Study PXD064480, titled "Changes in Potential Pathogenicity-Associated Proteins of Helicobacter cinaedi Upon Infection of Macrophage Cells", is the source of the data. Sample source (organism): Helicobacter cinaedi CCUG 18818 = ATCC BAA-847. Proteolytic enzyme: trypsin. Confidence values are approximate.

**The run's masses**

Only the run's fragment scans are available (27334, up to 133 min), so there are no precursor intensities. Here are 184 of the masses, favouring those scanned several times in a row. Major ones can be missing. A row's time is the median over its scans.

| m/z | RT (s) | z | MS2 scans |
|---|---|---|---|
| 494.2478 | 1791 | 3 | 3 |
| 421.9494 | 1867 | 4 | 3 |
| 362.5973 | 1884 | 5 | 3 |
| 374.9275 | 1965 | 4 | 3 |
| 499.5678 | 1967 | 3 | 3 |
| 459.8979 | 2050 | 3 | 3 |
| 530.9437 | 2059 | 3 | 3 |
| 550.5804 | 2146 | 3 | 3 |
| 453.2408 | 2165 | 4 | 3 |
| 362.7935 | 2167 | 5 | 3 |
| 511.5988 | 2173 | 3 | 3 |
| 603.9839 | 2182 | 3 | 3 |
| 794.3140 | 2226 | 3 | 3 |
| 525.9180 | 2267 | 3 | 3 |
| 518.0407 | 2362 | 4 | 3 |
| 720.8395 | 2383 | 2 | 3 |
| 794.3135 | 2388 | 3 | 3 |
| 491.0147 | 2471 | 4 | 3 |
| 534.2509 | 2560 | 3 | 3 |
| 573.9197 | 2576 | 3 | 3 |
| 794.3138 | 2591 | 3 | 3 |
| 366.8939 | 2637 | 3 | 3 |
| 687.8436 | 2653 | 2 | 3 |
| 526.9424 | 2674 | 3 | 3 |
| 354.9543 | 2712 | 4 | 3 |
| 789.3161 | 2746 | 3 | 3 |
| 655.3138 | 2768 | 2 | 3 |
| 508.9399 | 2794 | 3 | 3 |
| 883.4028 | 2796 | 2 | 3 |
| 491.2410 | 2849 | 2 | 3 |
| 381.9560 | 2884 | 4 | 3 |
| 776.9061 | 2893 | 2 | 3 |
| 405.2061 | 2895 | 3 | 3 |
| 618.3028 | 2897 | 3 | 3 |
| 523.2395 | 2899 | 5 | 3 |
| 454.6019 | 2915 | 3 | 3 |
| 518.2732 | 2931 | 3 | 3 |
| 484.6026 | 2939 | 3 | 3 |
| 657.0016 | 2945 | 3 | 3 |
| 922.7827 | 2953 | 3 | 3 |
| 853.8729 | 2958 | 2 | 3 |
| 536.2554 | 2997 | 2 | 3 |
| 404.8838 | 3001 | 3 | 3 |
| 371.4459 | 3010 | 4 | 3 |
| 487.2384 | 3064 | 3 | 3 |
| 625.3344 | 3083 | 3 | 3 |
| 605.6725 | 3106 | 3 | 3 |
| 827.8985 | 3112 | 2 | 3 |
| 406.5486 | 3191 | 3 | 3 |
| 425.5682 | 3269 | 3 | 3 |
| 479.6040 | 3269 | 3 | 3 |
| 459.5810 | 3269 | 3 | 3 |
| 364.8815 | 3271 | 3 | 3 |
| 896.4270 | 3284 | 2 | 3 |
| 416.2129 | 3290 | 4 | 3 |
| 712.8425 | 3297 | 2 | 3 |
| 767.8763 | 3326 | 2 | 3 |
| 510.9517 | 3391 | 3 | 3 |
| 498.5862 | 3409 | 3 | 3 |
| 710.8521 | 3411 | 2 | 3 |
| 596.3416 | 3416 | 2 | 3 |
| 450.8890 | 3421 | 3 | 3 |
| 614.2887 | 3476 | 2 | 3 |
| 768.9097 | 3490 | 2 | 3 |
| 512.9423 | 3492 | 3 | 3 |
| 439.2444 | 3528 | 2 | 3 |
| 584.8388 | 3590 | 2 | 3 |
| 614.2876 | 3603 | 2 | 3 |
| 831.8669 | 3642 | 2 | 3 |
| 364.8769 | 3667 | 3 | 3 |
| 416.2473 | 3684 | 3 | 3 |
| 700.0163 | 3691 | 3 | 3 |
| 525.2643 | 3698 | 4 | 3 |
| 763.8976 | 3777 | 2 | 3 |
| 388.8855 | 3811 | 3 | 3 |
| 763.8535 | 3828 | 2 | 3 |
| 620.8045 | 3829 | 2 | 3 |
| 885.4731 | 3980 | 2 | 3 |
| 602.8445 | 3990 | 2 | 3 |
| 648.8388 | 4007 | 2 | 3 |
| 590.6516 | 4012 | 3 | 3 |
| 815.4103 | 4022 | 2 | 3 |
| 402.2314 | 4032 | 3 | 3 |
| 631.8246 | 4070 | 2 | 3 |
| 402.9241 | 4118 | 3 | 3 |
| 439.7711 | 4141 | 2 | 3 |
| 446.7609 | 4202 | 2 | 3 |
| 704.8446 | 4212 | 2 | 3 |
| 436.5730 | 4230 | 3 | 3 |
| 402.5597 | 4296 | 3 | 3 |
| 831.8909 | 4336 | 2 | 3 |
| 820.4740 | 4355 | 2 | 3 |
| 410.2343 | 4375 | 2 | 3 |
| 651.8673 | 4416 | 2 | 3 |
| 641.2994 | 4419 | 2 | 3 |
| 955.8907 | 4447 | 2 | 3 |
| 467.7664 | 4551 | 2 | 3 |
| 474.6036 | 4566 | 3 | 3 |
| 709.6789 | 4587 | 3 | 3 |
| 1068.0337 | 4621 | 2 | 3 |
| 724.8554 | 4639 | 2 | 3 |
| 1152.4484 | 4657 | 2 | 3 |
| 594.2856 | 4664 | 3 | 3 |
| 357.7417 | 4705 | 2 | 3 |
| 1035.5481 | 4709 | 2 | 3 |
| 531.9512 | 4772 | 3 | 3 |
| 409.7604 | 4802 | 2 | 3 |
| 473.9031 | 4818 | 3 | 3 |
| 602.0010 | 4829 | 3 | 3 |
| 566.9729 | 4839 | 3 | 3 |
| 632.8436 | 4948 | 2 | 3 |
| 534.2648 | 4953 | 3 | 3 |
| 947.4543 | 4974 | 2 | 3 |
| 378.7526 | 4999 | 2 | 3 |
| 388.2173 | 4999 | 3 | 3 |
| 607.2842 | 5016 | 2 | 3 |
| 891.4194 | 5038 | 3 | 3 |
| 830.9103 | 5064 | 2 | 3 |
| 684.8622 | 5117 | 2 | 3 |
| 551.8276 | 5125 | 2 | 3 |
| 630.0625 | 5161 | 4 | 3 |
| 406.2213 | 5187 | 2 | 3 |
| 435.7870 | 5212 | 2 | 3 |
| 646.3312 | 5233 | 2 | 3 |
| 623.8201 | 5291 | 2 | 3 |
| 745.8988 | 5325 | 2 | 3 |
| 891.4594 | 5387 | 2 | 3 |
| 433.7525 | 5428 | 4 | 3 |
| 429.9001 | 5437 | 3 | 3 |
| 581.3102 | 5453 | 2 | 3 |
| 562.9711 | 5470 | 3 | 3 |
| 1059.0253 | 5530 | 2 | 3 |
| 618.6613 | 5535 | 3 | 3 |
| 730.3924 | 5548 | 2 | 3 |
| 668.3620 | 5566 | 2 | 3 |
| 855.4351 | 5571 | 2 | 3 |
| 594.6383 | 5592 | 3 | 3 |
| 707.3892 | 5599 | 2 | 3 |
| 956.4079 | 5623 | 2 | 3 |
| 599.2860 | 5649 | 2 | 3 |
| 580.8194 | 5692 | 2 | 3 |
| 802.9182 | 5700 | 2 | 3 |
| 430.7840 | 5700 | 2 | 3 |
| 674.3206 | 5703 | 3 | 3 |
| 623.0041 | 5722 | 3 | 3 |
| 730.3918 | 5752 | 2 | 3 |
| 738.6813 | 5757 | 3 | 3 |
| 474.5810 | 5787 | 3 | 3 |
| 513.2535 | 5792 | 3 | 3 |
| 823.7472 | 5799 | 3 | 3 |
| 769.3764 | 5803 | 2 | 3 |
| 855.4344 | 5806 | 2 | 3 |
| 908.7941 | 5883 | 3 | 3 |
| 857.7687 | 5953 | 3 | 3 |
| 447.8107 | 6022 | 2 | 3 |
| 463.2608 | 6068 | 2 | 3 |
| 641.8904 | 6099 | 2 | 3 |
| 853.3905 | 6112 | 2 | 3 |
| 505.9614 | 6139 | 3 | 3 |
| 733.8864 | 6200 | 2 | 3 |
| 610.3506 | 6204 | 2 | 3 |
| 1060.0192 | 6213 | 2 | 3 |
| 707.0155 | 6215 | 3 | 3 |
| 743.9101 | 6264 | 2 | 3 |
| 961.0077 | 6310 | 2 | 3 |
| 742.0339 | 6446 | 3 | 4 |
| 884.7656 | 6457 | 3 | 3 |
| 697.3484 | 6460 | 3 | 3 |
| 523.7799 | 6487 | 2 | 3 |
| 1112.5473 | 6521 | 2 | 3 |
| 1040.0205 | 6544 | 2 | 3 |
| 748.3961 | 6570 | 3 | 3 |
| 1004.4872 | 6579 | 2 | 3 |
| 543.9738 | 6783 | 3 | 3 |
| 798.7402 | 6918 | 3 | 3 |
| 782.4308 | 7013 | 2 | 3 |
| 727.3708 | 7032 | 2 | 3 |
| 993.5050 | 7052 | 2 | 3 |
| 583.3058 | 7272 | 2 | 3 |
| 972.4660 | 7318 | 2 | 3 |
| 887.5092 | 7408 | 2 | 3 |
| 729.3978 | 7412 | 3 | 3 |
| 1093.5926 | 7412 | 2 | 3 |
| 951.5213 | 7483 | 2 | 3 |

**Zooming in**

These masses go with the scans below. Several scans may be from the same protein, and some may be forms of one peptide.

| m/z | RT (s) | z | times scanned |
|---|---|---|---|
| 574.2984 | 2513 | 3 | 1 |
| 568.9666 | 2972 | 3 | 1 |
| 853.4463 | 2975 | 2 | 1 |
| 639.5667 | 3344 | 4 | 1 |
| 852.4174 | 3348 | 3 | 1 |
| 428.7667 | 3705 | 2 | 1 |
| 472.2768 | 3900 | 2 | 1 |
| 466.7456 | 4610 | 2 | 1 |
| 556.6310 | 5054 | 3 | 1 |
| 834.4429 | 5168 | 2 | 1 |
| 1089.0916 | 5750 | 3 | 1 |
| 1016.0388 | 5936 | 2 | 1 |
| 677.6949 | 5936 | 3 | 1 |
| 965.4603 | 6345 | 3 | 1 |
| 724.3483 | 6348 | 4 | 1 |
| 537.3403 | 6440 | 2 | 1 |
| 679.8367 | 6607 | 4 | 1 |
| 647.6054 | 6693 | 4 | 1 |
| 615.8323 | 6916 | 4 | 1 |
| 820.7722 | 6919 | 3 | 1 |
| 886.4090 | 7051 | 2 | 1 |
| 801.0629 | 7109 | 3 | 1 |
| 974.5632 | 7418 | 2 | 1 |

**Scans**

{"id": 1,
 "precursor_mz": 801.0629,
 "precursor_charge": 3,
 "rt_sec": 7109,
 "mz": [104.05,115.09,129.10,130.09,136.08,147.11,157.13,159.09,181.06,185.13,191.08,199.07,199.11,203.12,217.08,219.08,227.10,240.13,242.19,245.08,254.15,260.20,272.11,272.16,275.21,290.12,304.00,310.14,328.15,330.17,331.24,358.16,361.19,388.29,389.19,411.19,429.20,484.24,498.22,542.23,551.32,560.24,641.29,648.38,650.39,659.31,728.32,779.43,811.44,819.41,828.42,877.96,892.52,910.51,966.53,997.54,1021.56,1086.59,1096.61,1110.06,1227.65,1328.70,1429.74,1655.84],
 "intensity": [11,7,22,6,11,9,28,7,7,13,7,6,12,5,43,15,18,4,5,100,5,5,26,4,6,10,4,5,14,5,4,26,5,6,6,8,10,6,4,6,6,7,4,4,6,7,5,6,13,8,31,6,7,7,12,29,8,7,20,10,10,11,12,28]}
Possible identities: {"DEIASMVPETTMVSVYMELKK": "confident, 99%"}
Annotated peaks: 104.05: immonium M | 129.10: y1-H2O | 130.09: y1-NH3 | 136.08: immonium Y | 147.11: y1 | 191.08: internal-SM-CO | 199.11: internal-PE-CO | 217.08: a2 | 219.08: internal-SM | 227.10: internal-PE | 242.19: internal-LK | 245.08: b2 | 272.11: internal-ASM-H2O | 275.21: y2 | 290.12: internal-ASM | 310.14: internal-PET-H2O | 328.15: internal-PET | 330.17: a3 | 358.16: b3 | 388.29: y3 | 389.19: internal-ASMV | 411.19: b4-H2O | 429.20: b4 | 498.22: b5-H2O | 560.24: internal-PETTM | 648.38: y5 | 659.31: internal-PETTMV | 811.44: y6 | 819.41: y14-H2O^2 | 828.42: y14^2 | 877.96: y15^2 | 910.51: y7 | 997.54: y8 | 1096.61: y9 | 1227.65: y10 | 1328.70: y11 | 1429.74: y12 | 1655.84: y14
Looks chimeric with: ALGDDPWKEIEKELEVGYAIK, charge 3, m/z 801.75; its peaks: 185.13: b2 | 260.20: y2 | 331.24: y3 | 551.32: y5 | 650.39: y6 | 779.43: y7 | 892.52: y8 | 1021.56: y9

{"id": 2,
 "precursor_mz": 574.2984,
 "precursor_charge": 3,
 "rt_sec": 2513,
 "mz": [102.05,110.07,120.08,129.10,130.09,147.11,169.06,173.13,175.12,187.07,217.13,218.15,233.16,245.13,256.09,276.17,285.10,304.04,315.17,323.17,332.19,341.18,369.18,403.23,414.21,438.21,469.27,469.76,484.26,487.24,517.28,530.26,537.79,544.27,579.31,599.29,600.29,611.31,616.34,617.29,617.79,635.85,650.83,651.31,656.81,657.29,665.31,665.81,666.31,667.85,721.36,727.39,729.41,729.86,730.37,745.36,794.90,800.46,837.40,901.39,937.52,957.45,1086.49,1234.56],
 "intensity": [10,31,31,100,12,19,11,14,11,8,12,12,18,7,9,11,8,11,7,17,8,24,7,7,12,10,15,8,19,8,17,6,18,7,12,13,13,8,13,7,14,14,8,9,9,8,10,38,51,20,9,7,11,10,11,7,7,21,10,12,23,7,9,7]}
Possible identities: {"EGSIIM[Oxidation]HHALVNANAK": "confident, 99%"}
Annotated peaks: 102.05: a1 | 110.07: immonium H | 129.10: y1-H2O | 130.09: y1-NH3 | 147.11: y1 | 169.06: b2-H2O | 187.07: b2 | 218.15: y2 | 256.09: b3-H2O | 315.17: y3-NH3 | 332.19: y3 | 369.18: b4-H2O | 403.23: y4 | 469.27: y9^2 | 517.28: y5 | 537.79: y10^2 | 544.27: b10-H2O^2 | 579.31: y11-CH4SO^2 | 611.31: y11^2 | 616.34: y6 | 635.85: y12-CH4SO^2 | 650.83: b12-H2O^2 | 651.31: b12-NH3^2 | 667.85: y12^2 | 729.41: y7 | 800.46: y8 | 937.52: y9

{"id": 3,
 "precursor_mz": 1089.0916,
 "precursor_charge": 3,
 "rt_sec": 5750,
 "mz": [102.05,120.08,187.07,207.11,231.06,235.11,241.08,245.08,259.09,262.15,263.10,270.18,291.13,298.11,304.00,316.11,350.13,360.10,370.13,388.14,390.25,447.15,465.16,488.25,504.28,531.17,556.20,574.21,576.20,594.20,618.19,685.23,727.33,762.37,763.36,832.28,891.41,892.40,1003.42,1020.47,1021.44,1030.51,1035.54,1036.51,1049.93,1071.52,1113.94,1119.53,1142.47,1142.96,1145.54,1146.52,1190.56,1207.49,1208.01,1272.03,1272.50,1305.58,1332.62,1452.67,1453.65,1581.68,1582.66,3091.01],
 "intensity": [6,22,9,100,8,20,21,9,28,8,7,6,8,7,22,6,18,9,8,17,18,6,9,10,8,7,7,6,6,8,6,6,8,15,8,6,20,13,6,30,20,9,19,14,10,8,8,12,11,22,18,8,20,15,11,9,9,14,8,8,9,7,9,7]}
Possible identities: {"SFDDEEEEGEEEEEEFDAVEEEENSRK at M+1": "confident, 98%"}
Annotated peaks: 102.05: immonium E | 120.08: immonium F | 187.07: internal-EG | 207.11: a2 | 231.06: internal-DD | 235.11: b2 | 241.08: internal-EE-H2O | 245.08: internal-DE | 259.09: internal-EE | 263.10: internal-FD | 298.11: internal-EEG-H2O | 316.11: internal-EEG | 350.13: b3 | 360.10: internal-DDE | 370.13: internal-EEE-H2O | 388.14: internal-EEE | 390.25: y3 | 447.15: b4-H2O | 465.16: b4 | 504.28: y4 | 576.20: b5-H2O | 594.20: b5 | 762.37: y6 | 891.41: y7 | 1003.42: y8-NH3 | 1020.47: y8 | 1119.53: y9 | 1142.47: y19^2 | 1190.56: y10 | 1305.58: y11 | 1452.67: y12 | 1581.68: y13

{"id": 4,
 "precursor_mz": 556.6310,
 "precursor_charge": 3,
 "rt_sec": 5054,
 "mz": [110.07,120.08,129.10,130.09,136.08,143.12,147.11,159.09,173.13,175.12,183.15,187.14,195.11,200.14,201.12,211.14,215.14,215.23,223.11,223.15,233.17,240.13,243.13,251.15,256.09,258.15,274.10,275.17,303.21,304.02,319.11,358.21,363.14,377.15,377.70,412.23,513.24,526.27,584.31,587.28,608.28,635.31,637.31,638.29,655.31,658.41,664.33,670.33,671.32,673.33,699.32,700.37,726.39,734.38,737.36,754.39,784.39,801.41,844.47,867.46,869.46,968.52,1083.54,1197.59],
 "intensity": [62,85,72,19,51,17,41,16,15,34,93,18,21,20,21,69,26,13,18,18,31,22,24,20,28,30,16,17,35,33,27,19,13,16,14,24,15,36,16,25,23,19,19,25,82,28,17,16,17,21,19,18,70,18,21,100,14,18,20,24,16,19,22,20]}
Possible identities: {"LPLFNDTLVENHQK": "confident, 99%"}
Annotated peaks: 110.07: immonium H | 120.08: immonium F | 129.10: y1-H2O | 130.09: y1-NH3 | 147.11: y1 | 183.15: a2 | 187.14: internal-TL-CO | 211.14: b2 | 215.14: internal-TL | 258.15: y2-NH3 | 275.17: y2 | 358.21: internal-PLF | 377.15: internal-FND | 377.70: y6^2 | 412.23: y3 | 526.27: y4 | 587.28: internal-PLFND | 637.31: y5-H2O | 638.29: y5-NH3 | 655.31: y5 | 664.33: y11-NH3^2 | 700.37: b6 | 737.36: y6-NH3 | 754.39: y6 | 784.39: b7-NH3 | 801.41: b7 | 867.46: y7 | 968.52: y8 | 1083.54: y9 | 1197.59: y10

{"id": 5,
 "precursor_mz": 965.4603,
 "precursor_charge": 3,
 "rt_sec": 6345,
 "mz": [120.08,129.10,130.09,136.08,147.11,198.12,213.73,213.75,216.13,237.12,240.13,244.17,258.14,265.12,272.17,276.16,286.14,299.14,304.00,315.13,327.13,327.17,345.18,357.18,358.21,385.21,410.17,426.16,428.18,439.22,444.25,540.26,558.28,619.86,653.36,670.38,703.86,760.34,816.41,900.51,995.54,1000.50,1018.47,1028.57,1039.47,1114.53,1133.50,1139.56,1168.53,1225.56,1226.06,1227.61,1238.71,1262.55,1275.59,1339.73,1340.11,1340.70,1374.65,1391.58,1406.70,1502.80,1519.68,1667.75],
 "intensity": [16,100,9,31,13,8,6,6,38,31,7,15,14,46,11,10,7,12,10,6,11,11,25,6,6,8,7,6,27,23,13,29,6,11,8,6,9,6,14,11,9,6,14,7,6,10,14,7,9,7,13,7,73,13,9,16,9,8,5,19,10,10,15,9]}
Possible identities: {"SKEVNAELENLFKEEDSDYITYEK at M+1": "confident, 99%"}
Annotated peaks: 120.08: immonium F | 129.10: y1-H2O | 130.09: y1-NH3 | 136.08: immonium Y | 147.11: y1 | 198.12: b2-H2O | 216.13: b2 | 237.12: internal-TY-CO | 258.14: y2-H2O | 265.12: internal-TY | 276.16: y2 | 315.13: internal-NAE | 327.17: b3-H2O | 345.18: b3 | 357.18: internal-LEN | 439.22: y3 | 444.25: b4 | 540.26: y4 | 558.28: b5 | 653.36: y5 | 760.34: y12^2 | 816.41: y6 | 1000.50: b9 | 1018.47: y8 | 1039.47: b18^2 | 1114.53: b10 | 1133.50: y9 | 1168.53: y19^2 | 1225.56: y20^2 | 1227.61: b11 | 1262.55: y10 | 1391.58: y11 | 1502.80: b13 | 1519.68: y12

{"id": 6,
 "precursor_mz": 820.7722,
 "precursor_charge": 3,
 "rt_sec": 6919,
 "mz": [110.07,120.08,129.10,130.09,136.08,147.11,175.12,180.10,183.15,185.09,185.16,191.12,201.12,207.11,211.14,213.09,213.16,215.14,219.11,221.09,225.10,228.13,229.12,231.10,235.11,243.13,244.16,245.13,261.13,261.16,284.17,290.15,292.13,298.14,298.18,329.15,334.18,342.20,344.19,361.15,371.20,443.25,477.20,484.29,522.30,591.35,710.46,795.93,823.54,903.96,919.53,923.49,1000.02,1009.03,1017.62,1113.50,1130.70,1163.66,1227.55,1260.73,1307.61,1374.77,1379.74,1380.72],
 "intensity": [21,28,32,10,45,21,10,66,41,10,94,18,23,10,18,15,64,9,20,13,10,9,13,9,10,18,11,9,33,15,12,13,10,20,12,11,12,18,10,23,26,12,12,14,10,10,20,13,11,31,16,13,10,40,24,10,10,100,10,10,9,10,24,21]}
Possible identities: {"VLETPISESEDELGHILLLSHK at M+1": "confident, 99%"}
Annotated peaks: 110.07: immonium H | 129.10: y1-H2O | 130.09: y1-NH3 | 147.11: y1 | 185.16: a2 | 213.16: b2 | 284.17: y2 | 298.18: internal-PIS | 342.20: b3 | 371.20: y3 | 443.25: b4 | 484.29: y4 | 710.46: y6 | 795.93: y14^2 | 823.54: y7 | 903.96: y16^2 | 1000.02: y18-H2O^2 | 1009.03: y18^2 | 1017.62: y9 | 1130.70: y10 | 1374.77: y12

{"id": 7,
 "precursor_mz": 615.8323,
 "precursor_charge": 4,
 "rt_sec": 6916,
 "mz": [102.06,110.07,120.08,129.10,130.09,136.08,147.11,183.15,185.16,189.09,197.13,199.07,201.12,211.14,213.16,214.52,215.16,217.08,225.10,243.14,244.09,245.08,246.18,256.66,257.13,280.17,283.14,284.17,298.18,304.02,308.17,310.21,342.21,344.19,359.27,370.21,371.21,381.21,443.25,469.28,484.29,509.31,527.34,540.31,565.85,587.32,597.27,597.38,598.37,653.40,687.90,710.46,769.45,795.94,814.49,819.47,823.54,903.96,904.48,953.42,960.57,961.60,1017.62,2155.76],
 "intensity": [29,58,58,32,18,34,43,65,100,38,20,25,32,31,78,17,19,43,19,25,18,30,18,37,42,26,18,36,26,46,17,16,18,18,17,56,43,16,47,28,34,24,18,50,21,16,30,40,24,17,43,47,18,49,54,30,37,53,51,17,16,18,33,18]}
Possible identities: {"VLETPISESEDELGHILLLSHK at M+1": "confident, 99%"}
Annotated peaks: 102.06: immonium E | 110.07: immonium H | 129.10: y1-H2O | 130.09: y1-NH3 | 147.11: y1 | 183.15: internal-PI-CO | 185.16: a2 | 189.09: internal-SE-CO | 199.07: internal-SE-H2O | 201.12: internal-IS | 211.14: internal-PI | 213.16: b2 | 217.08: internal-SE | 225.10: internal-SH | 243.14: internal-LE | 245.08: internal-ED | 280.17: internal-PIS-H2O | 284.17: y2 | 298.18: internal-PIS | 308.17: internal-LGH | 342.21: b3 | 344.19: internal-LET | 371.21: y3 | 443.25: b4 | 484.29: y4 | 509.31: y9^2 | 540.31: b5 | 565.85: y10^2 | 597.38: y5 | 653.40: b6 | 687.90: y12^2 | 710.46: y6 | 795.94: y14^2 | 823.54: y7 | 903.96: y16^2 | 1017.62: y9

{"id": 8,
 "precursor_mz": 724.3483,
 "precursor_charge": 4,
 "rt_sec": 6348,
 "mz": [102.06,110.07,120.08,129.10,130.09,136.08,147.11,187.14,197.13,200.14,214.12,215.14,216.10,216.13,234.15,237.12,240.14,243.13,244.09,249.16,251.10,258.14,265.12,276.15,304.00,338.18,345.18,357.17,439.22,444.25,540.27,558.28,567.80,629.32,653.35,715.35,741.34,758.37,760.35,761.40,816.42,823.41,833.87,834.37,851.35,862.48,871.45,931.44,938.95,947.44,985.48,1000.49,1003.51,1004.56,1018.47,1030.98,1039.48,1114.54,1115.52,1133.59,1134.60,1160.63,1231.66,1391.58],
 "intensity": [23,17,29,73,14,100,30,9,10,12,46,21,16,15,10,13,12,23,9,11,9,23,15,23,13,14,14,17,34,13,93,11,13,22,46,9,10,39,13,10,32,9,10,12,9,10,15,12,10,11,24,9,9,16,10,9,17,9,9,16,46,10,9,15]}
Possible identities: {"SKEVNAELENLFKEEDSDYITYEK at M+1": "confident, 99%"}
Annotated peaks: 102.06: immonium E | 120.08: immonium F | 129.10: y1-H2O | 130.09: y1-NH3 | 136.08: immonium Y | 147.11: y1 | 187.14: internal-IT-CO | 197.13: internal-IT-H2O | 214.12: internal-VN | 215.14: internal-IT | 216.10: internal-EN-CO | 216.13: b2 | 237.12: internal-TY-CO | 243.13: internal-EL | 244.09: internal-EN | 258.14: y2-H2O | 265.12: internal-TY | 276.15: y2 | 345.18: b3 | 357.17: internal-LEN | 439.22: y3 | 444.25: b4 | 540.27: y4 | 558.28: b5 | 629.32: b6 | 653.35: y5 | 741.34: b7-NH3 | 758.37: b7 | 760.35: y12^2 | 816.42: y6 | 833.87: y13^2 | 834.37: y13^2 M+1 | 871.45: b8 | 931.44: y7 | 947.44: y15^2 | 1000.49: b9 | 1018.47: y8 | 1030.98: b18-NH3^2 | 1039.48: b18^2 | 1114.54: b10 | 1391.58: y11

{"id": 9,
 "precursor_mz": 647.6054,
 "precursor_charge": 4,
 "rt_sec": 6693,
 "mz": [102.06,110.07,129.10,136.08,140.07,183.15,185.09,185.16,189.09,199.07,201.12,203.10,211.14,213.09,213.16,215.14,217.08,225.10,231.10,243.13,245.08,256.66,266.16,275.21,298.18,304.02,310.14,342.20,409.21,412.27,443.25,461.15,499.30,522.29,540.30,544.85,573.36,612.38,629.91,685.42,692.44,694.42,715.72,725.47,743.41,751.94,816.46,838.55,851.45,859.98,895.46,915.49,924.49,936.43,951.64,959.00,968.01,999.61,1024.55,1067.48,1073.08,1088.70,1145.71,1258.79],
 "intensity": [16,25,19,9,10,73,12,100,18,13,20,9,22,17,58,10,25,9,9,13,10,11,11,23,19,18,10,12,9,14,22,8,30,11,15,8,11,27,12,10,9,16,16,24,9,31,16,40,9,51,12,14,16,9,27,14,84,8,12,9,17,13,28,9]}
Possible identities: {"VLETPISESEDELGHILLLSHKK": "confident, 99%"}
Annotated peaks: 102.06: immonium E | 110.07: immonium H | 129.10: y1-H2O | 183.15: internal-PI-CO | 185.16: a2 | 189.09: internal-SE-CO | 199.07: internal-SE-H2O | 201.12: internal-IS | 203.10: internal-ET-CO | 211.14: internal-PI | 213.09: internal-ET-H2O | 213.16: b2 | 215.14: internal-LE-CO | 217.08: internal-SE | 225.10: internal-SH | 231.10: internal-ET | 243.13: internal-LE | 245.08: internal-ED | 266.16: internal-HK | 275.21: y2 | 298.18: internal-PIS | 342.20: b3 | 412.27: y3 | 443.25: b4 | 461.15: internal-ESED | 499.30: y4 | 522.29: b5-H2O | 540.30: b5 | 544.85: y9^2 | 573.36: y10^2 | 612.38: y5 | 629.91: y11^2 | 685.42: y12-H2O^2 | 694.42: y12^2 | 715.72: y19^3 | 725.47: y6 | 751.94: y13^2 | 816.46: y14^2 | 838.55: y7 | 851.45: b8-H2O | 859.98: y15^2 | 915.49: y16-H2O^2 | 924.49: y16^2 | 951.64: y8 | 959.00: y17-H2O^2 | 968.01: y17^2 | 1024.55: y18^2 | 1073.08: y19^2 | 1088.70: y9 | 1145.71: y10 | 1258.79: y11

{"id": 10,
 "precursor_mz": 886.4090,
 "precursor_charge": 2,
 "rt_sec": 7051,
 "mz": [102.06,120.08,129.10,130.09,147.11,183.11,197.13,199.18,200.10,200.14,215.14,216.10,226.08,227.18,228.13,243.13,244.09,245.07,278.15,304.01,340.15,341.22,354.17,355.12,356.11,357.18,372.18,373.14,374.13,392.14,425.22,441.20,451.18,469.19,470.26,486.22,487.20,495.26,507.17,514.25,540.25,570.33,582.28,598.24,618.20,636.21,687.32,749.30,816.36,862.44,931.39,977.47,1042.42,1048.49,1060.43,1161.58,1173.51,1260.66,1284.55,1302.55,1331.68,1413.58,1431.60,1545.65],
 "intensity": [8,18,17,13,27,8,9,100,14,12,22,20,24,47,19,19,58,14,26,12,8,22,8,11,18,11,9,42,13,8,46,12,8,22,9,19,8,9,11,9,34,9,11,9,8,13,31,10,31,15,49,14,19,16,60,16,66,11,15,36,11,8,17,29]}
Possible identities: {"LLNEELEDEFDFMK": "confident, 99%"}
Annotated peaks: 102.06: immonium E | 120.08: immonium F | 129.10: y1-H2O | 130.09: y1-NH3 | 147.11: y1 | 199.18: a2 | 200.14: internal-LN-CO | 215.14: internal-EL-CO | 216.10: internal-NE-CO | 226.08: internal-NE-H2O | 227.18: b2 | 228.13: internal-LN | 243.13: internal-EL | 244.09: internal-NE | 245.07: internal-ED | 278.15: y2 | 341.22: b3 | 354.17: internal-EEL-H2O | 357.18: internal-LNE | 372.18: internal-EEL | 373.14: internal-NEE | 374.13: internal-DEF-H2O | 392.14: internal-DEF | 425.22: y3 | 470.26: b4 | 486.22: internal-LNEE | 487.20: internal-ELED | 540.25: y4 | 582.28: b5-NH3 | 687.32: y5 | 816.36: y6 | 931.39: y7 | 1042.42: y8-H2O | 1060.43: y8 | 1173.51: y9 | 1284.55: y10-H2O | 1302.55: y10 | 1413.58: y11-H2O | 1431.60: y11 | 1545.65: y12

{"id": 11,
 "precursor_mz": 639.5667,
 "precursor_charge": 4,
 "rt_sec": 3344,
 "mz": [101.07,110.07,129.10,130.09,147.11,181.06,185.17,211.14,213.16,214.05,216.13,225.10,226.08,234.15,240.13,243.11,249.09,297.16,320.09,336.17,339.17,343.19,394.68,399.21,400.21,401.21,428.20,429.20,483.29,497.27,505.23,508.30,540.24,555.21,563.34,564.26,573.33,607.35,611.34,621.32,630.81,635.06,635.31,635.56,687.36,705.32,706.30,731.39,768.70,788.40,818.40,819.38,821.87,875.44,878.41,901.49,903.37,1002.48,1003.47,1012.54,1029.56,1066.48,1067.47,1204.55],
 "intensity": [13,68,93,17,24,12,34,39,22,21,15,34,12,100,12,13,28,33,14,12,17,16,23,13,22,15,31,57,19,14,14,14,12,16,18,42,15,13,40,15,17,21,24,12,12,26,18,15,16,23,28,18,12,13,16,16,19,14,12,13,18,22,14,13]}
Possible identities: {"QNLDSIKLEATHSTLDSHSQDSK at M+1": "fairly confident, 90%"}
Annotated peaks: 101.07: a1 | 110.07: immonium H | 129.10: y1-H2O | 130.09: y1-NH3 | 147.11: y1 | 216.13: y2-H2O | 225.10: b2-H2O | 226.08: b2-NH3 | 234.15: y2 | 243.11: b2 | 339.17: b3-NH3 | 394.68: y7^2 | 505.23: y14^3 | 540.24: b5-H2O | 564.26: y5 | 635.06: precursor-NH3^4 | 635.31: precursor-NH3^4 M+1 | 821.87: y15^2 | 875.44: b16-NH3^2 | 878.41: y16^2 | 903.37: y8 | 1204.55: y11

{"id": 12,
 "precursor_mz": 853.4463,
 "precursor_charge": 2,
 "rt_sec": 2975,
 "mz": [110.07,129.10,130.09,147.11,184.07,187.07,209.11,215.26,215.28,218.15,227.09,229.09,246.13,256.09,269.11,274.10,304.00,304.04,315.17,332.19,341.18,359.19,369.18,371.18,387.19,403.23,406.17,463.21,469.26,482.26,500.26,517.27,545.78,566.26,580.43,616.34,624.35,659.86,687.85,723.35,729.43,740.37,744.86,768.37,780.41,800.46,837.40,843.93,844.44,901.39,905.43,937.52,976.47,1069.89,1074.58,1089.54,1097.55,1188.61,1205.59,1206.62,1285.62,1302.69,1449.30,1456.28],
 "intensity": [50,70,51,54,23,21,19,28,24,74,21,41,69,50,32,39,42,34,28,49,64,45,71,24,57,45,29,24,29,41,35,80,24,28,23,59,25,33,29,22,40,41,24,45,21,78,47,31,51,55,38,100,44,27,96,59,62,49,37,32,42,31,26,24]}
Possible identities: {"EGSIIMHHALVNANAK at M+1": "confident, 99%"}
Annotated peaks: 110.07: immonium H | 129.10: y1-H2O | 130.09: y1-NH3 | 147.11: y1 | 187.07: b2 | 218.15: y2 | 256.09: b3-H2O | 269.11: internal-MH | 274.10: b3 | 315.17: y3-NH3 | 332.19: y3 | 359.19: a4 | 369.18: b4-H2O | 387.19: b4 | 403.23: y4 | 406.17: internal-MHH | 469.26: y9^2 | 482.26: b5-H2O | 517.27: y5 | 616.34: y6 | 659.86: y12^2 | 729.43: y7 | 740.37: a7 | 768.37: b7 | 800.46: y8 | 843.93: precursor-H2O^2 | 844.44: precursor-NH3^2 | 905.43: b8 | 937.52: y9 | 976.47: b9 | 1074.58: y10 | 1089.54: b10 | 1188.61: b11 | 1285.62: b12-NH3

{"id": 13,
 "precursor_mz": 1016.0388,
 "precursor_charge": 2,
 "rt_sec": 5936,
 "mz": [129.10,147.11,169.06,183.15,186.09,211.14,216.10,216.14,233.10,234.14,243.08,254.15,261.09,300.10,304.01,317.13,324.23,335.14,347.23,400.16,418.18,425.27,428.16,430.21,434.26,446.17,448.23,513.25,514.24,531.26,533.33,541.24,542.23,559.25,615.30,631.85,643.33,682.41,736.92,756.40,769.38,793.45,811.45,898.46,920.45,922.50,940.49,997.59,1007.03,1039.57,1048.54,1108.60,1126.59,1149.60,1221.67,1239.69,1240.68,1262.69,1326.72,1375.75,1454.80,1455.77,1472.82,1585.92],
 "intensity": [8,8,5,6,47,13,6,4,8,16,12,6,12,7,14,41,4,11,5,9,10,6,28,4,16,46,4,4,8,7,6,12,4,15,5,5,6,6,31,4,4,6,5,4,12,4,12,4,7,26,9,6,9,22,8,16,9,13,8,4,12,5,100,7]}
Possible identities: {"EMGQIPLLTKEEEVSLSK": "confident, 99%"}
Annotated peaks: 129.10: y1-H2O | 147.11: y1 | 183.15: internal-IP-CO | 186.09: internal-GQ | 211.14: internal-IP | 216.14: y2-H2O | 233.10: a2 | 234.14: y2 | 243.08: b2-H2O | 261.09: b2 | 300.10: b3-H2O | 317.13: internal-MGQ | 324.23: internal-IPL | 347.23: y3 | 418.18: a4 | 425.27: internal-PLLT | 428.16: b4-H2O | 430.21: internal-MGQI | 434.26: y4 | 446.17: b4 | 531.26: a5 | 533.33: y5 | 541.24: b5-H2O | 542.23: b5-NH3 | 559.25: b5 | 631.85: y11^2 | 682.41: internal-PLLTKE | 736.92: y13^2 | 769.38: b7 | 793.45: y14^2 | 920.45: y8 | 1007.03: precursor-H2O^2 | 1048.54: y9 | 1149.60: y10 | 1240.68: b11 | 1262.69: y11 | 1375.75: y12 | 1454.80: y13-H2O | 1455.77: y13-NH3 | 1472.82: y13 | 1585.92: y14

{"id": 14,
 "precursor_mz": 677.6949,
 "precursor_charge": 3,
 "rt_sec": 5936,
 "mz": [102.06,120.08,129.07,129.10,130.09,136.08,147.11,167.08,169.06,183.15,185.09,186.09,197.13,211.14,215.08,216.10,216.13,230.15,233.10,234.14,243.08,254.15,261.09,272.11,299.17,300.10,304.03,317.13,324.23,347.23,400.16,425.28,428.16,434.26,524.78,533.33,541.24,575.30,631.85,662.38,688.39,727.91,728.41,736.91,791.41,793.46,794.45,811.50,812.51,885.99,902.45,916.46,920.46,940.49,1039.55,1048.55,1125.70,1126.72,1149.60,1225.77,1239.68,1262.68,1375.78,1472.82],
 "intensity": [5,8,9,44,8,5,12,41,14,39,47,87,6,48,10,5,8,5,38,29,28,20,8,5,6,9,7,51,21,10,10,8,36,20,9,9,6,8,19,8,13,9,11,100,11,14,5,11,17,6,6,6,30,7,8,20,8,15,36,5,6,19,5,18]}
Same neutral mass as scan 13, in a different charge state and at about the same time. The peaks in common include scan 13's y8, y9, y10, y11, y11^2, y13, y13^2 and y14^2.
Possible identities: {"EMGQIPLLTKEEEVSLSK": "confident, 99%"}
Annotated peaks: 102.06: a1 | 129.10: y1-H2O | 130.09: y1-NH3 | 147.11: y1 | 183.15: internal-IP-CO | 186.09: internal-GQ | 211.14: internal-IP | 216.13: y2-H2O | 230.15: internal-TK | 233.10: a2 | 234.14: y2 | 243.08: b2-H2O | 261.09: b2 | 299.17: internal-GQI | 300.10: b3-H2O | 317.13: internal-MGQ | 324.23: internal-IPL | 347.23: y3 | 425.28: internal-PLLT | 428.16: b4-H2O | 434.26: y4 | 524.78: y9^2 | 533.33: y5 | 541.24: b5-H2O | 575.30: y10^2 | 631.85: y11^2 | 662.38: y6 | 688.39: y12^2 | 727.91: y13-H2O^2 | 728.41: y13-H2O^2 M+1 | 736.91: y13^2 | 791.41: y7 | 793.46: y14^2 | 885.99: y16^2 | 902.45: y8-H2O | 920.46: y8 | 1048.55: y9 | 1149.60: y10 | 1262.68: y11 | 1375.78: y12 | 1472.82: y13

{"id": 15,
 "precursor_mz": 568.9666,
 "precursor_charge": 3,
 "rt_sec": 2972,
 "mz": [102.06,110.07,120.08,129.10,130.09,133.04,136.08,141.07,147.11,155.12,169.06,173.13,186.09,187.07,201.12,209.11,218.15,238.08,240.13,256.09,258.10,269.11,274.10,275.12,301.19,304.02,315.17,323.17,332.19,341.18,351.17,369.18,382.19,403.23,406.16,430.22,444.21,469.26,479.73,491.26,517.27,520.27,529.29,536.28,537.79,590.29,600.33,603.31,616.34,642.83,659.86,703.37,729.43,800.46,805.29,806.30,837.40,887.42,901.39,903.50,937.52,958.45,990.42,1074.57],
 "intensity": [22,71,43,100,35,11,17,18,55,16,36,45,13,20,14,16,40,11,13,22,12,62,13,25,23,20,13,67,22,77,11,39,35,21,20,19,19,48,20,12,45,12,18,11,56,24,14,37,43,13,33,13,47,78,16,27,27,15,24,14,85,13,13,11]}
Against scan 2, this peptide measures about 16.00 Da lighter. Shared peaks include scan 2's y4, y5, y6, y7, y8, y9, y9^2 and y10^2. Shifted by that mass, divided by the ion's charge: scan 2's y11^2 to 603.31, y12^2 to 659.86.
Possible identities: {"EGSIIMHHALVNANAK": "confident, 99%"}
Annotated peaks: 102.06: a1 | 110.07: immonium H | 129.10: y1-H2O | 130.09: y1-NH3 | 147.11: y1 | 169.06: b2-H2O | 186.09: internal-NA | 187.07: b2 | 201.12: y2-NH3 | 209.11: internal-HA | 218.15: y2 | 256.09: b3-H2O | 269.11: internal-MH | 274.10: b3 | 275.12: internal-HH | 315.17: y3-NH3 | 332.19: y3 | 369.18: b4-H2O | 382.19: internal-IMH | 403.23: y4 | 406.16: internal-MHH | 444.21: b8-H2O^2 | 469.26: y9^2 | 479.73: b9-H2O^2 | 517.27: y5 | 536.28: b10-H2O^2 | 537.79: y10^2 | 603.31: y11^2 | 616.34: y6 | 642.83: b12-H2O^2 | 659.86: y12^2 | 729.43: y7 | 800.46: y8 | 887.42: b8-H2O | 937.52: y9 | 958.45: b9-H2O | 1074.57: y10

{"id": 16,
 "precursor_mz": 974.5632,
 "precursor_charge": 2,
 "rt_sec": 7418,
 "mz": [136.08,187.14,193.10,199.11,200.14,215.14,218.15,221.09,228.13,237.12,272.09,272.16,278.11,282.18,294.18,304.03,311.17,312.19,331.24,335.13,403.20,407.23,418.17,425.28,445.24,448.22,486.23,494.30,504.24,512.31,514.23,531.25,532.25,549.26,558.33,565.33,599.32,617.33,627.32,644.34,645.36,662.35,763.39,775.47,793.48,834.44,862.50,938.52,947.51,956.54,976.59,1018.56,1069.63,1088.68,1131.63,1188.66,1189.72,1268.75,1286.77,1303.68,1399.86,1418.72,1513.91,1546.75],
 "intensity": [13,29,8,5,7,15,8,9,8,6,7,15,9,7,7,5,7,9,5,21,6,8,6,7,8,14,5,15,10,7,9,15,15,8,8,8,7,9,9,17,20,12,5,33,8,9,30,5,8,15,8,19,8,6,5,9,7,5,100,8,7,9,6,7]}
Possible identities: {"TIGYNLPTIISPLAYIAK": "confident, 99%"}
Annotated peaks: 136.08: immonium Y | 187.14: a2 | 193.10: internal-GY-CO | 199.11: internal-PT | 200.14: y2-H2O | 215.14: b2 | 218.15: y2 | 221.09: internal-GY | 228.13: internal-NL | 272.16: b3 | 278.11: internal-YN | 282.18: internal-PLA | 294.18: internal-LPT-H2O | 312.19: internal-LPT | 331.24: y3 | 335.13: internal-GYN | 425.28: internal-LPTI | 445.24: internal-PLAY | 448.22: internal-IGYN | 494.30: y4 | 512.31: internal-PTIIS | 531.25: b5-H2O | 532.25: b5-NH3 | 549.26: b5 | 558.33: internal-PLAYI | 565.33: y5 | 644.34: b6-H2O | 662.35: b6 | 775.47: y7 | 862.50: y8 | 1088.68: y10 | 1189.72: y11 | 1268.75: y12-H2O | 1286.77: y12 | 1399.86: y13 | 1513.91: y14

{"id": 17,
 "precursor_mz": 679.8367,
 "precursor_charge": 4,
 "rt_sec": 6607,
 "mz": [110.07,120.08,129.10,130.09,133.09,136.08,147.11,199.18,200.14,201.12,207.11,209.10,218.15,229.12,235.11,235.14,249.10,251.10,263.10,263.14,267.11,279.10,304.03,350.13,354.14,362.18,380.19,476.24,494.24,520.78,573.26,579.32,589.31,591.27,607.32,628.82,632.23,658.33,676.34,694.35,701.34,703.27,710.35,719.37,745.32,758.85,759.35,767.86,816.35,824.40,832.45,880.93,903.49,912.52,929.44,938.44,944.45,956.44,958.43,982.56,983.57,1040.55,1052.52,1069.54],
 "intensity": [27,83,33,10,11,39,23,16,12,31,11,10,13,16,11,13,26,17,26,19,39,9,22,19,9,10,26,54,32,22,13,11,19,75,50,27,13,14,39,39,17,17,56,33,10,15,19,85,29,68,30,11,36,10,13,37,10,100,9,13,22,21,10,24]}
Possible identities: unidentified

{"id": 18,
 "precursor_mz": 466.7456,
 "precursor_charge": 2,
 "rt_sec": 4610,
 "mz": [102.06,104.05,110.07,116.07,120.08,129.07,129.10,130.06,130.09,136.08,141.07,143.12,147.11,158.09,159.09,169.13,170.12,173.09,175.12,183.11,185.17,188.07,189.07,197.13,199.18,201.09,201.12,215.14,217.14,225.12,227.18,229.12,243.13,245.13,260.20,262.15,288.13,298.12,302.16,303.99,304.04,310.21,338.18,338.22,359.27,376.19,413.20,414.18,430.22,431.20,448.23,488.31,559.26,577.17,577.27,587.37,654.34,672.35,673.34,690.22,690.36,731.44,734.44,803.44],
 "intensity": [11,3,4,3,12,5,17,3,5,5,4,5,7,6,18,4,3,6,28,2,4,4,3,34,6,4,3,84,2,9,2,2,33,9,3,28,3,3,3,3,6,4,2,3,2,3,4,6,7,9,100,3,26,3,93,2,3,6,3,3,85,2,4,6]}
Possible identities: {"ELLEWSR": "confident, 99%"}
Annotated peaks: 102.06: a1 | 158.09: y1-NH3 | 159.09: immonium W | 175.12: y1 | 199.18: internal-LL-CO | 215.14: a2 | 225.12: b2-H2O | 227.18: internal-LL | 243.13: b2 | 245.13: y2-NH3 | 262.15: y2 | 430.22: y3-H2O | 431.20: y3-NH3 | 448.23: y3 | 559.26: y4-H2O | 577.27: y4 | 672.35: y5-H2O | 690.36: y5 | 803.44: y6

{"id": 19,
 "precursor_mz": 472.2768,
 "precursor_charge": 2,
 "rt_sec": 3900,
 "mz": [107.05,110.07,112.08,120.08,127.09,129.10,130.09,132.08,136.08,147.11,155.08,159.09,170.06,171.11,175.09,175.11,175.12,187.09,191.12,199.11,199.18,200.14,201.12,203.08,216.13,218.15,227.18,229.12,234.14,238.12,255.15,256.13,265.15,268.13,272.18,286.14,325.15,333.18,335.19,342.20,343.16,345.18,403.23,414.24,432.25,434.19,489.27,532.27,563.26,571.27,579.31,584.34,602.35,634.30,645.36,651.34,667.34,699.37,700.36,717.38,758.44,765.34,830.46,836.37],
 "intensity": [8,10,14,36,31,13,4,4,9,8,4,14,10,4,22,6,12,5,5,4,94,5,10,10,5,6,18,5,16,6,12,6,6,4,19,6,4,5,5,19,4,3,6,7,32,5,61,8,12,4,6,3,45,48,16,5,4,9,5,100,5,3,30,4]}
Possible identities: {"LLDLGPTSK": "confident, 99%"}
Annotated peaks: 127.09: internal-GP-CO | 129.10: y1-H2O | 130.09: y1-NH3 | 147.11: y1 | 155.08: internal-GP | 171.11: internal-LG | 199.11: internal-PT | 199.18: a2 | 201.12: internal-LD-CO | 216.13: y2-H2O | 227.18: b2 | 229.12: internal-LD | 234.14: y2 | 238.12: internal-GPT-H2O | 256.13: internal-GPT | 286.14: internal-DLG | 335.19: y3 | 342.20: b3 | 343.16: internal-GPTS | 414.24: y4-H2O | 432.25: y4 | 489.27: y5 | 584.34: y6-H2O | 602.35: y6 | 699.37: y7-H2O | 717.38: y7 | 830.46: y8
Looks chimeric with: WILAQDAK, charge 2, m/z 472.76; its peaks: 218.15: y2 | 333.18: y3 | 532.27: y5 | 645.36: y6 | 758.44: y7

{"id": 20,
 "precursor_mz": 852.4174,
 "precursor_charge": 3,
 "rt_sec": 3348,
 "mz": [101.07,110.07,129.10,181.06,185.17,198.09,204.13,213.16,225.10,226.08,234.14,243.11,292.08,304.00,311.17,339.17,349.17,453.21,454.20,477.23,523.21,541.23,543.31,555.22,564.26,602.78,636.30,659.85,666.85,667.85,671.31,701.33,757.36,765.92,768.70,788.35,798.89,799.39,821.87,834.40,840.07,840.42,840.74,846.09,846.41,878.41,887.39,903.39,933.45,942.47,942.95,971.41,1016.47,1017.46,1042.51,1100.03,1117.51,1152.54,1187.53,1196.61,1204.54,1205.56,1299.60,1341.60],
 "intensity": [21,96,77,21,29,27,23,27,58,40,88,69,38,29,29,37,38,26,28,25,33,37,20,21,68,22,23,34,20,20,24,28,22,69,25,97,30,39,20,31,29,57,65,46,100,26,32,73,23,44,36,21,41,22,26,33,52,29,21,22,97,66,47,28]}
Possible identities: {"QNLDSIKLEATHSTLDSHSQDSK at M+1": "confident, 99%"}
Annotated peaks: 101.07: a1 | 110.07: immonium H | 129.10: y1-H2O | 225.10: b2-H2O | 226.08: b2-NH3 | 234.14: y2 | 243.11: b2 | 339.17: b3-NH3 | 349.17: y3 | 453.21: b4-H2O | 454.20: b4-NH3 | 477.23: y4 | 541.23: b5-NH3 | 564.26: y5 | 602.78: y11^2 | 666.85: b12-H2O^2 | 671.31: y12^2 | 701.33: y6 | 757.36: y14^2 | 788.35: y7 | 821.87: y15^2 | 846.09: precursor-H2O^3 | 846.41: precursor-NH3^3 | 878.41: y16^2 | 903.39: y8 | 933.45: y17-H2O^2 | 942.47: y17^2 | 1016.47: y9 | 1042.51: y19^2 | 1100.03: y20^2 | 1117.51: y10 | 1152.54: b21-NH3^2 | 1187.53: y11-NH3 | 1196.61: b11-NH3 | 1204.54: y11 | 1341.60: y12

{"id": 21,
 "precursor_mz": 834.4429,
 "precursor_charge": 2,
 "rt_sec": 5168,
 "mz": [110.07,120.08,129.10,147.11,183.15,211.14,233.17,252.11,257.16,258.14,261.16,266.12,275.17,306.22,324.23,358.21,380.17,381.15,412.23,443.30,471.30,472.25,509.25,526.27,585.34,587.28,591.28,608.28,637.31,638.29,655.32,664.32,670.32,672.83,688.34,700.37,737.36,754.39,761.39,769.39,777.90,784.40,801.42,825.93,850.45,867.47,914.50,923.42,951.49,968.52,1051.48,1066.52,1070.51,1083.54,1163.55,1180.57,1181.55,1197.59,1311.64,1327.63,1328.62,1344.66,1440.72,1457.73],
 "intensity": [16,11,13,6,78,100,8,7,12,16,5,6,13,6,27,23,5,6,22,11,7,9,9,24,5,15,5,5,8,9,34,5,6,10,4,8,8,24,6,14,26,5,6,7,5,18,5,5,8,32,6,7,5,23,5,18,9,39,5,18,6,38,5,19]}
Same neutral mass as scan 4, at another charge, but 2 min later. Recurring here: scan 4's y3, y4, y5, y6, y7, y8, y9 and y10.
Possible identities: {"LPLFNDTLVENHQK": "confident, 99%"}
Annotated peaks: 110.07: immonium H | 120.08: immonium F | 129.10: y1-H2O | 147.11: y1 | 183.15: a2 | 211.14: b2 | 233.17: internal-LF-CO | 252.11: internal-NH | 257.16: y2-H2O | 258.14: y2-NH3 | 261.16: internal-LF | 266.12: internal-HQ | 275.17: y2 | 306.22: b3-H2O | 324.23: b3 | 358.21: internal-PLF | 380.17: internal-NHQ | 381.15: internal-ENH | 412.23: y3 | 443.30: a4 | 471.30: b4 | 472.25: internal-PLFN | 526.27: y4 | 585.34: b5 | 587.28: internal-PLFND | 637.31: y5-H2O | 638.29: y5-NH3 | 655.32: y5 | 664.32: y11-NH3^2 | 672.83: y11^2 | 700.37: b6 | 737.36: y6-NH3 | 754.39: y6 | 761.39: b13^2 | 769.39: y13-NH3^2 | 777.90: y13^2 | 825.93: precursor-NH3^2 | 850.45: y7-NH3 | 867.47: y7 | 914.50: b8 | 951.49: y8-NH3 | 968.52: y8 | 1066.52: y9-NH3 | 1083.54: y9 | 1180.57: y10-NH3 | 1197.59: y10 | 1327.63: y11-NH3 | 1344.66: y11 | 1440.72: y12-NH3 | 1457.73: y12

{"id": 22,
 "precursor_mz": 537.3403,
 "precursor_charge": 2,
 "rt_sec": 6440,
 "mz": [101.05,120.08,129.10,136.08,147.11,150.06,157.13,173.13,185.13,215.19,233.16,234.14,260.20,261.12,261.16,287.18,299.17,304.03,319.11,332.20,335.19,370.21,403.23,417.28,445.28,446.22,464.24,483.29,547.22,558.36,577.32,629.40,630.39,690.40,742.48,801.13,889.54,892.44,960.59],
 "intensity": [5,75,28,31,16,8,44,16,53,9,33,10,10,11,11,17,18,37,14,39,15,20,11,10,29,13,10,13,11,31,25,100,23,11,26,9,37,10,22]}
Possible identities: {"IAFIALGQIK": "confident, 99%"}
Annotated peaks: 120.08: immonium F | 129.10: y1-H2O | 147.11: y1 | 157.13: a2 | 185.13: b2 | 233.16: internal-FI-CO | 260.20: y2 | 261.16: internal-FI | 299.17: internal-LGQ | 332.20: b3 | 370.21: internal-ALGQ | 403.23: internal-AFIA | 417.28: a4 | 445.28: b4 | 558.36: y5 | 629.40: b6 | 742.48: y7 | 889.54: y8 | 960.59: y9

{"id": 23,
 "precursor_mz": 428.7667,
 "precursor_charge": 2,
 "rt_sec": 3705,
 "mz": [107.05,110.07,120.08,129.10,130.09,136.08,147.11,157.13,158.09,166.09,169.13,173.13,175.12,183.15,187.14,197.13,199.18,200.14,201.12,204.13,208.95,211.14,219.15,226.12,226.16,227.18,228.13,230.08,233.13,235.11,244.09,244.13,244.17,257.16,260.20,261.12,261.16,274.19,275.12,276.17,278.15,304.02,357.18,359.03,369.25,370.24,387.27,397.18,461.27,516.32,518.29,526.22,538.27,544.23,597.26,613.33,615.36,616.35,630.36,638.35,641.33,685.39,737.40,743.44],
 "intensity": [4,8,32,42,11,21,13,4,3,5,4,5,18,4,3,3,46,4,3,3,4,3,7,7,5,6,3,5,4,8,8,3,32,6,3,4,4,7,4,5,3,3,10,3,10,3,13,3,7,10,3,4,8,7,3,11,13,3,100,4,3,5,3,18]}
Possible identities: {"LINELVR": "confident, 99%"}
Annotated peaks: 158.09: y1-NH3 | 175.12: y1 | 199.18: a2 | 227.18: b2 | 257.16: y2-NH3 | 274.19: y2 | 357.18: internal-INE | 370.24: y3-NH3 | 387.27: y3 | 516.32: y4 | 613.33: y5-NH3 | 630.36: y5 | 743.44: y6

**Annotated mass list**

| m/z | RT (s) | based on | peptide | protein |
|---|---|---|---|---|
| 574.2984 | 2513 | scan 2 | EGSIIM[Oxidation]HHALVNANAK | Acetyl transferase (A0AAI8MM10) |
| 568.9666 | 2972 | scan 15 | EGSIIMHHALVNANAK | Acetyl transferase (A0AAI8MM10) |
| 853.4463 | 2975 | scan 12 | EGSIIMHHALVNANAK at M+1 | Acetyl transferase (A0AAI8MM10) |
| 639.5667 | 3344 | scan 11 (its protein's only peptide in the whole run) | QNLDSIKLEATHSTLDSHSQDSK at M+1 | Arginine biosynthesis bifunctional protein ArgJ (A0AAI8MP93) (rests on one peptide) |
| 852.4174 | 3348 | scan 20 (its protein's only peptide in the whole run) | QNLDSIKLEATHSTLDSHSQDSK at M+1 | Arginine biosynthesis bifunctional protein ArgJ (A0AAI8MP93) (rests on one peptide) |
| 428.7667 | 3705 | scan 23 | LINELVR | rpoD |
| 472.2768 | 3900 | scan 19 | LLDLGPTSK | rpoD |
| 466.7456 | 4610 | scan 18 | ELLEWSR | rpoD |
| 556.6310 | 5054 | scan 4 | LPLFNDTLVENHQK | rpoD |
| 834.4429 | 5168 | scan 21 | LPLFNDTLVENHQK | rpoD |
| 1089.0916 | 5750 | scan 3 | SFDDEEEEGEEEEEEFDAVEEEENSRK at M+1 | rpoD |
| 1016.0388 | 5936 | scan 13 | EMGQIPLLTKEEEVSLSK | rpoD |
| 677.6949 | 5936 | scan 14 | EMGQIPLLTKEEEVSLSK | rpoD |
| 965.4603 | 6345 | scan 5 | SKEVNAELENLFKEEDSDYITYEK at M+1 | rpoD |
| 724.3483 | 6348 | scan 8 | SKEVNAELENLFKEEDSDYITYEK at M+1 | rpoD |
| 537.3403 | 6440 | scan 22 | IAFIALGQIK | Acetyl transferase (A0AAI8MM10) |
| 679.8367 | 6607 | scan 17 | not assigned | - |
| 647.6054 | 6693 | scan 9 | VLETPISESEDELGHILLLSHKK | rpoD |
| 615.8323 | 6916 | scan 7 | VLETPISESEDELGHILLLSHK at M+1 | rpoD |
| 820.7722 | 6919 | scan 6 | VLETPISESEDELGHILLLSHK at M+1 | rpoD |
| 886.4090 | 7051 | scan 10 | LLNEELEDEFDFMK | rpoD |
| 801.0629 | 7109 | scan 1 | DEIASMVPETTMVSVYMELKK | rpoD |
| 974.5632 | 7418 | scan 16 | TIGYNLPTIISPLAYIAK | Acetyl transferase (A0AAI8MM10) |

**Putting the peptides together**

- Scans 1, 3, 4, 5, 6, 7, 8, 9, 10, 13, 14, 18, 19, 21 and 23: 11 peptides of RNA polymerase sigma factor SigA (rpoD, A0AAI8MLS5). These scans cover residues 12-35, 88-101, 104-110, 121-138, 181-207, 237-259, 266-281, 304-317 and 328-348 of its 623 residues.
- Scans 2, 12, 15, 16 and 22: 3 peptides of Acetyl transferase (HCBAA847_0840, A0AAI8MM10). These scans cover residues 76-85, 99-116 and 122-137 of its 290 residues.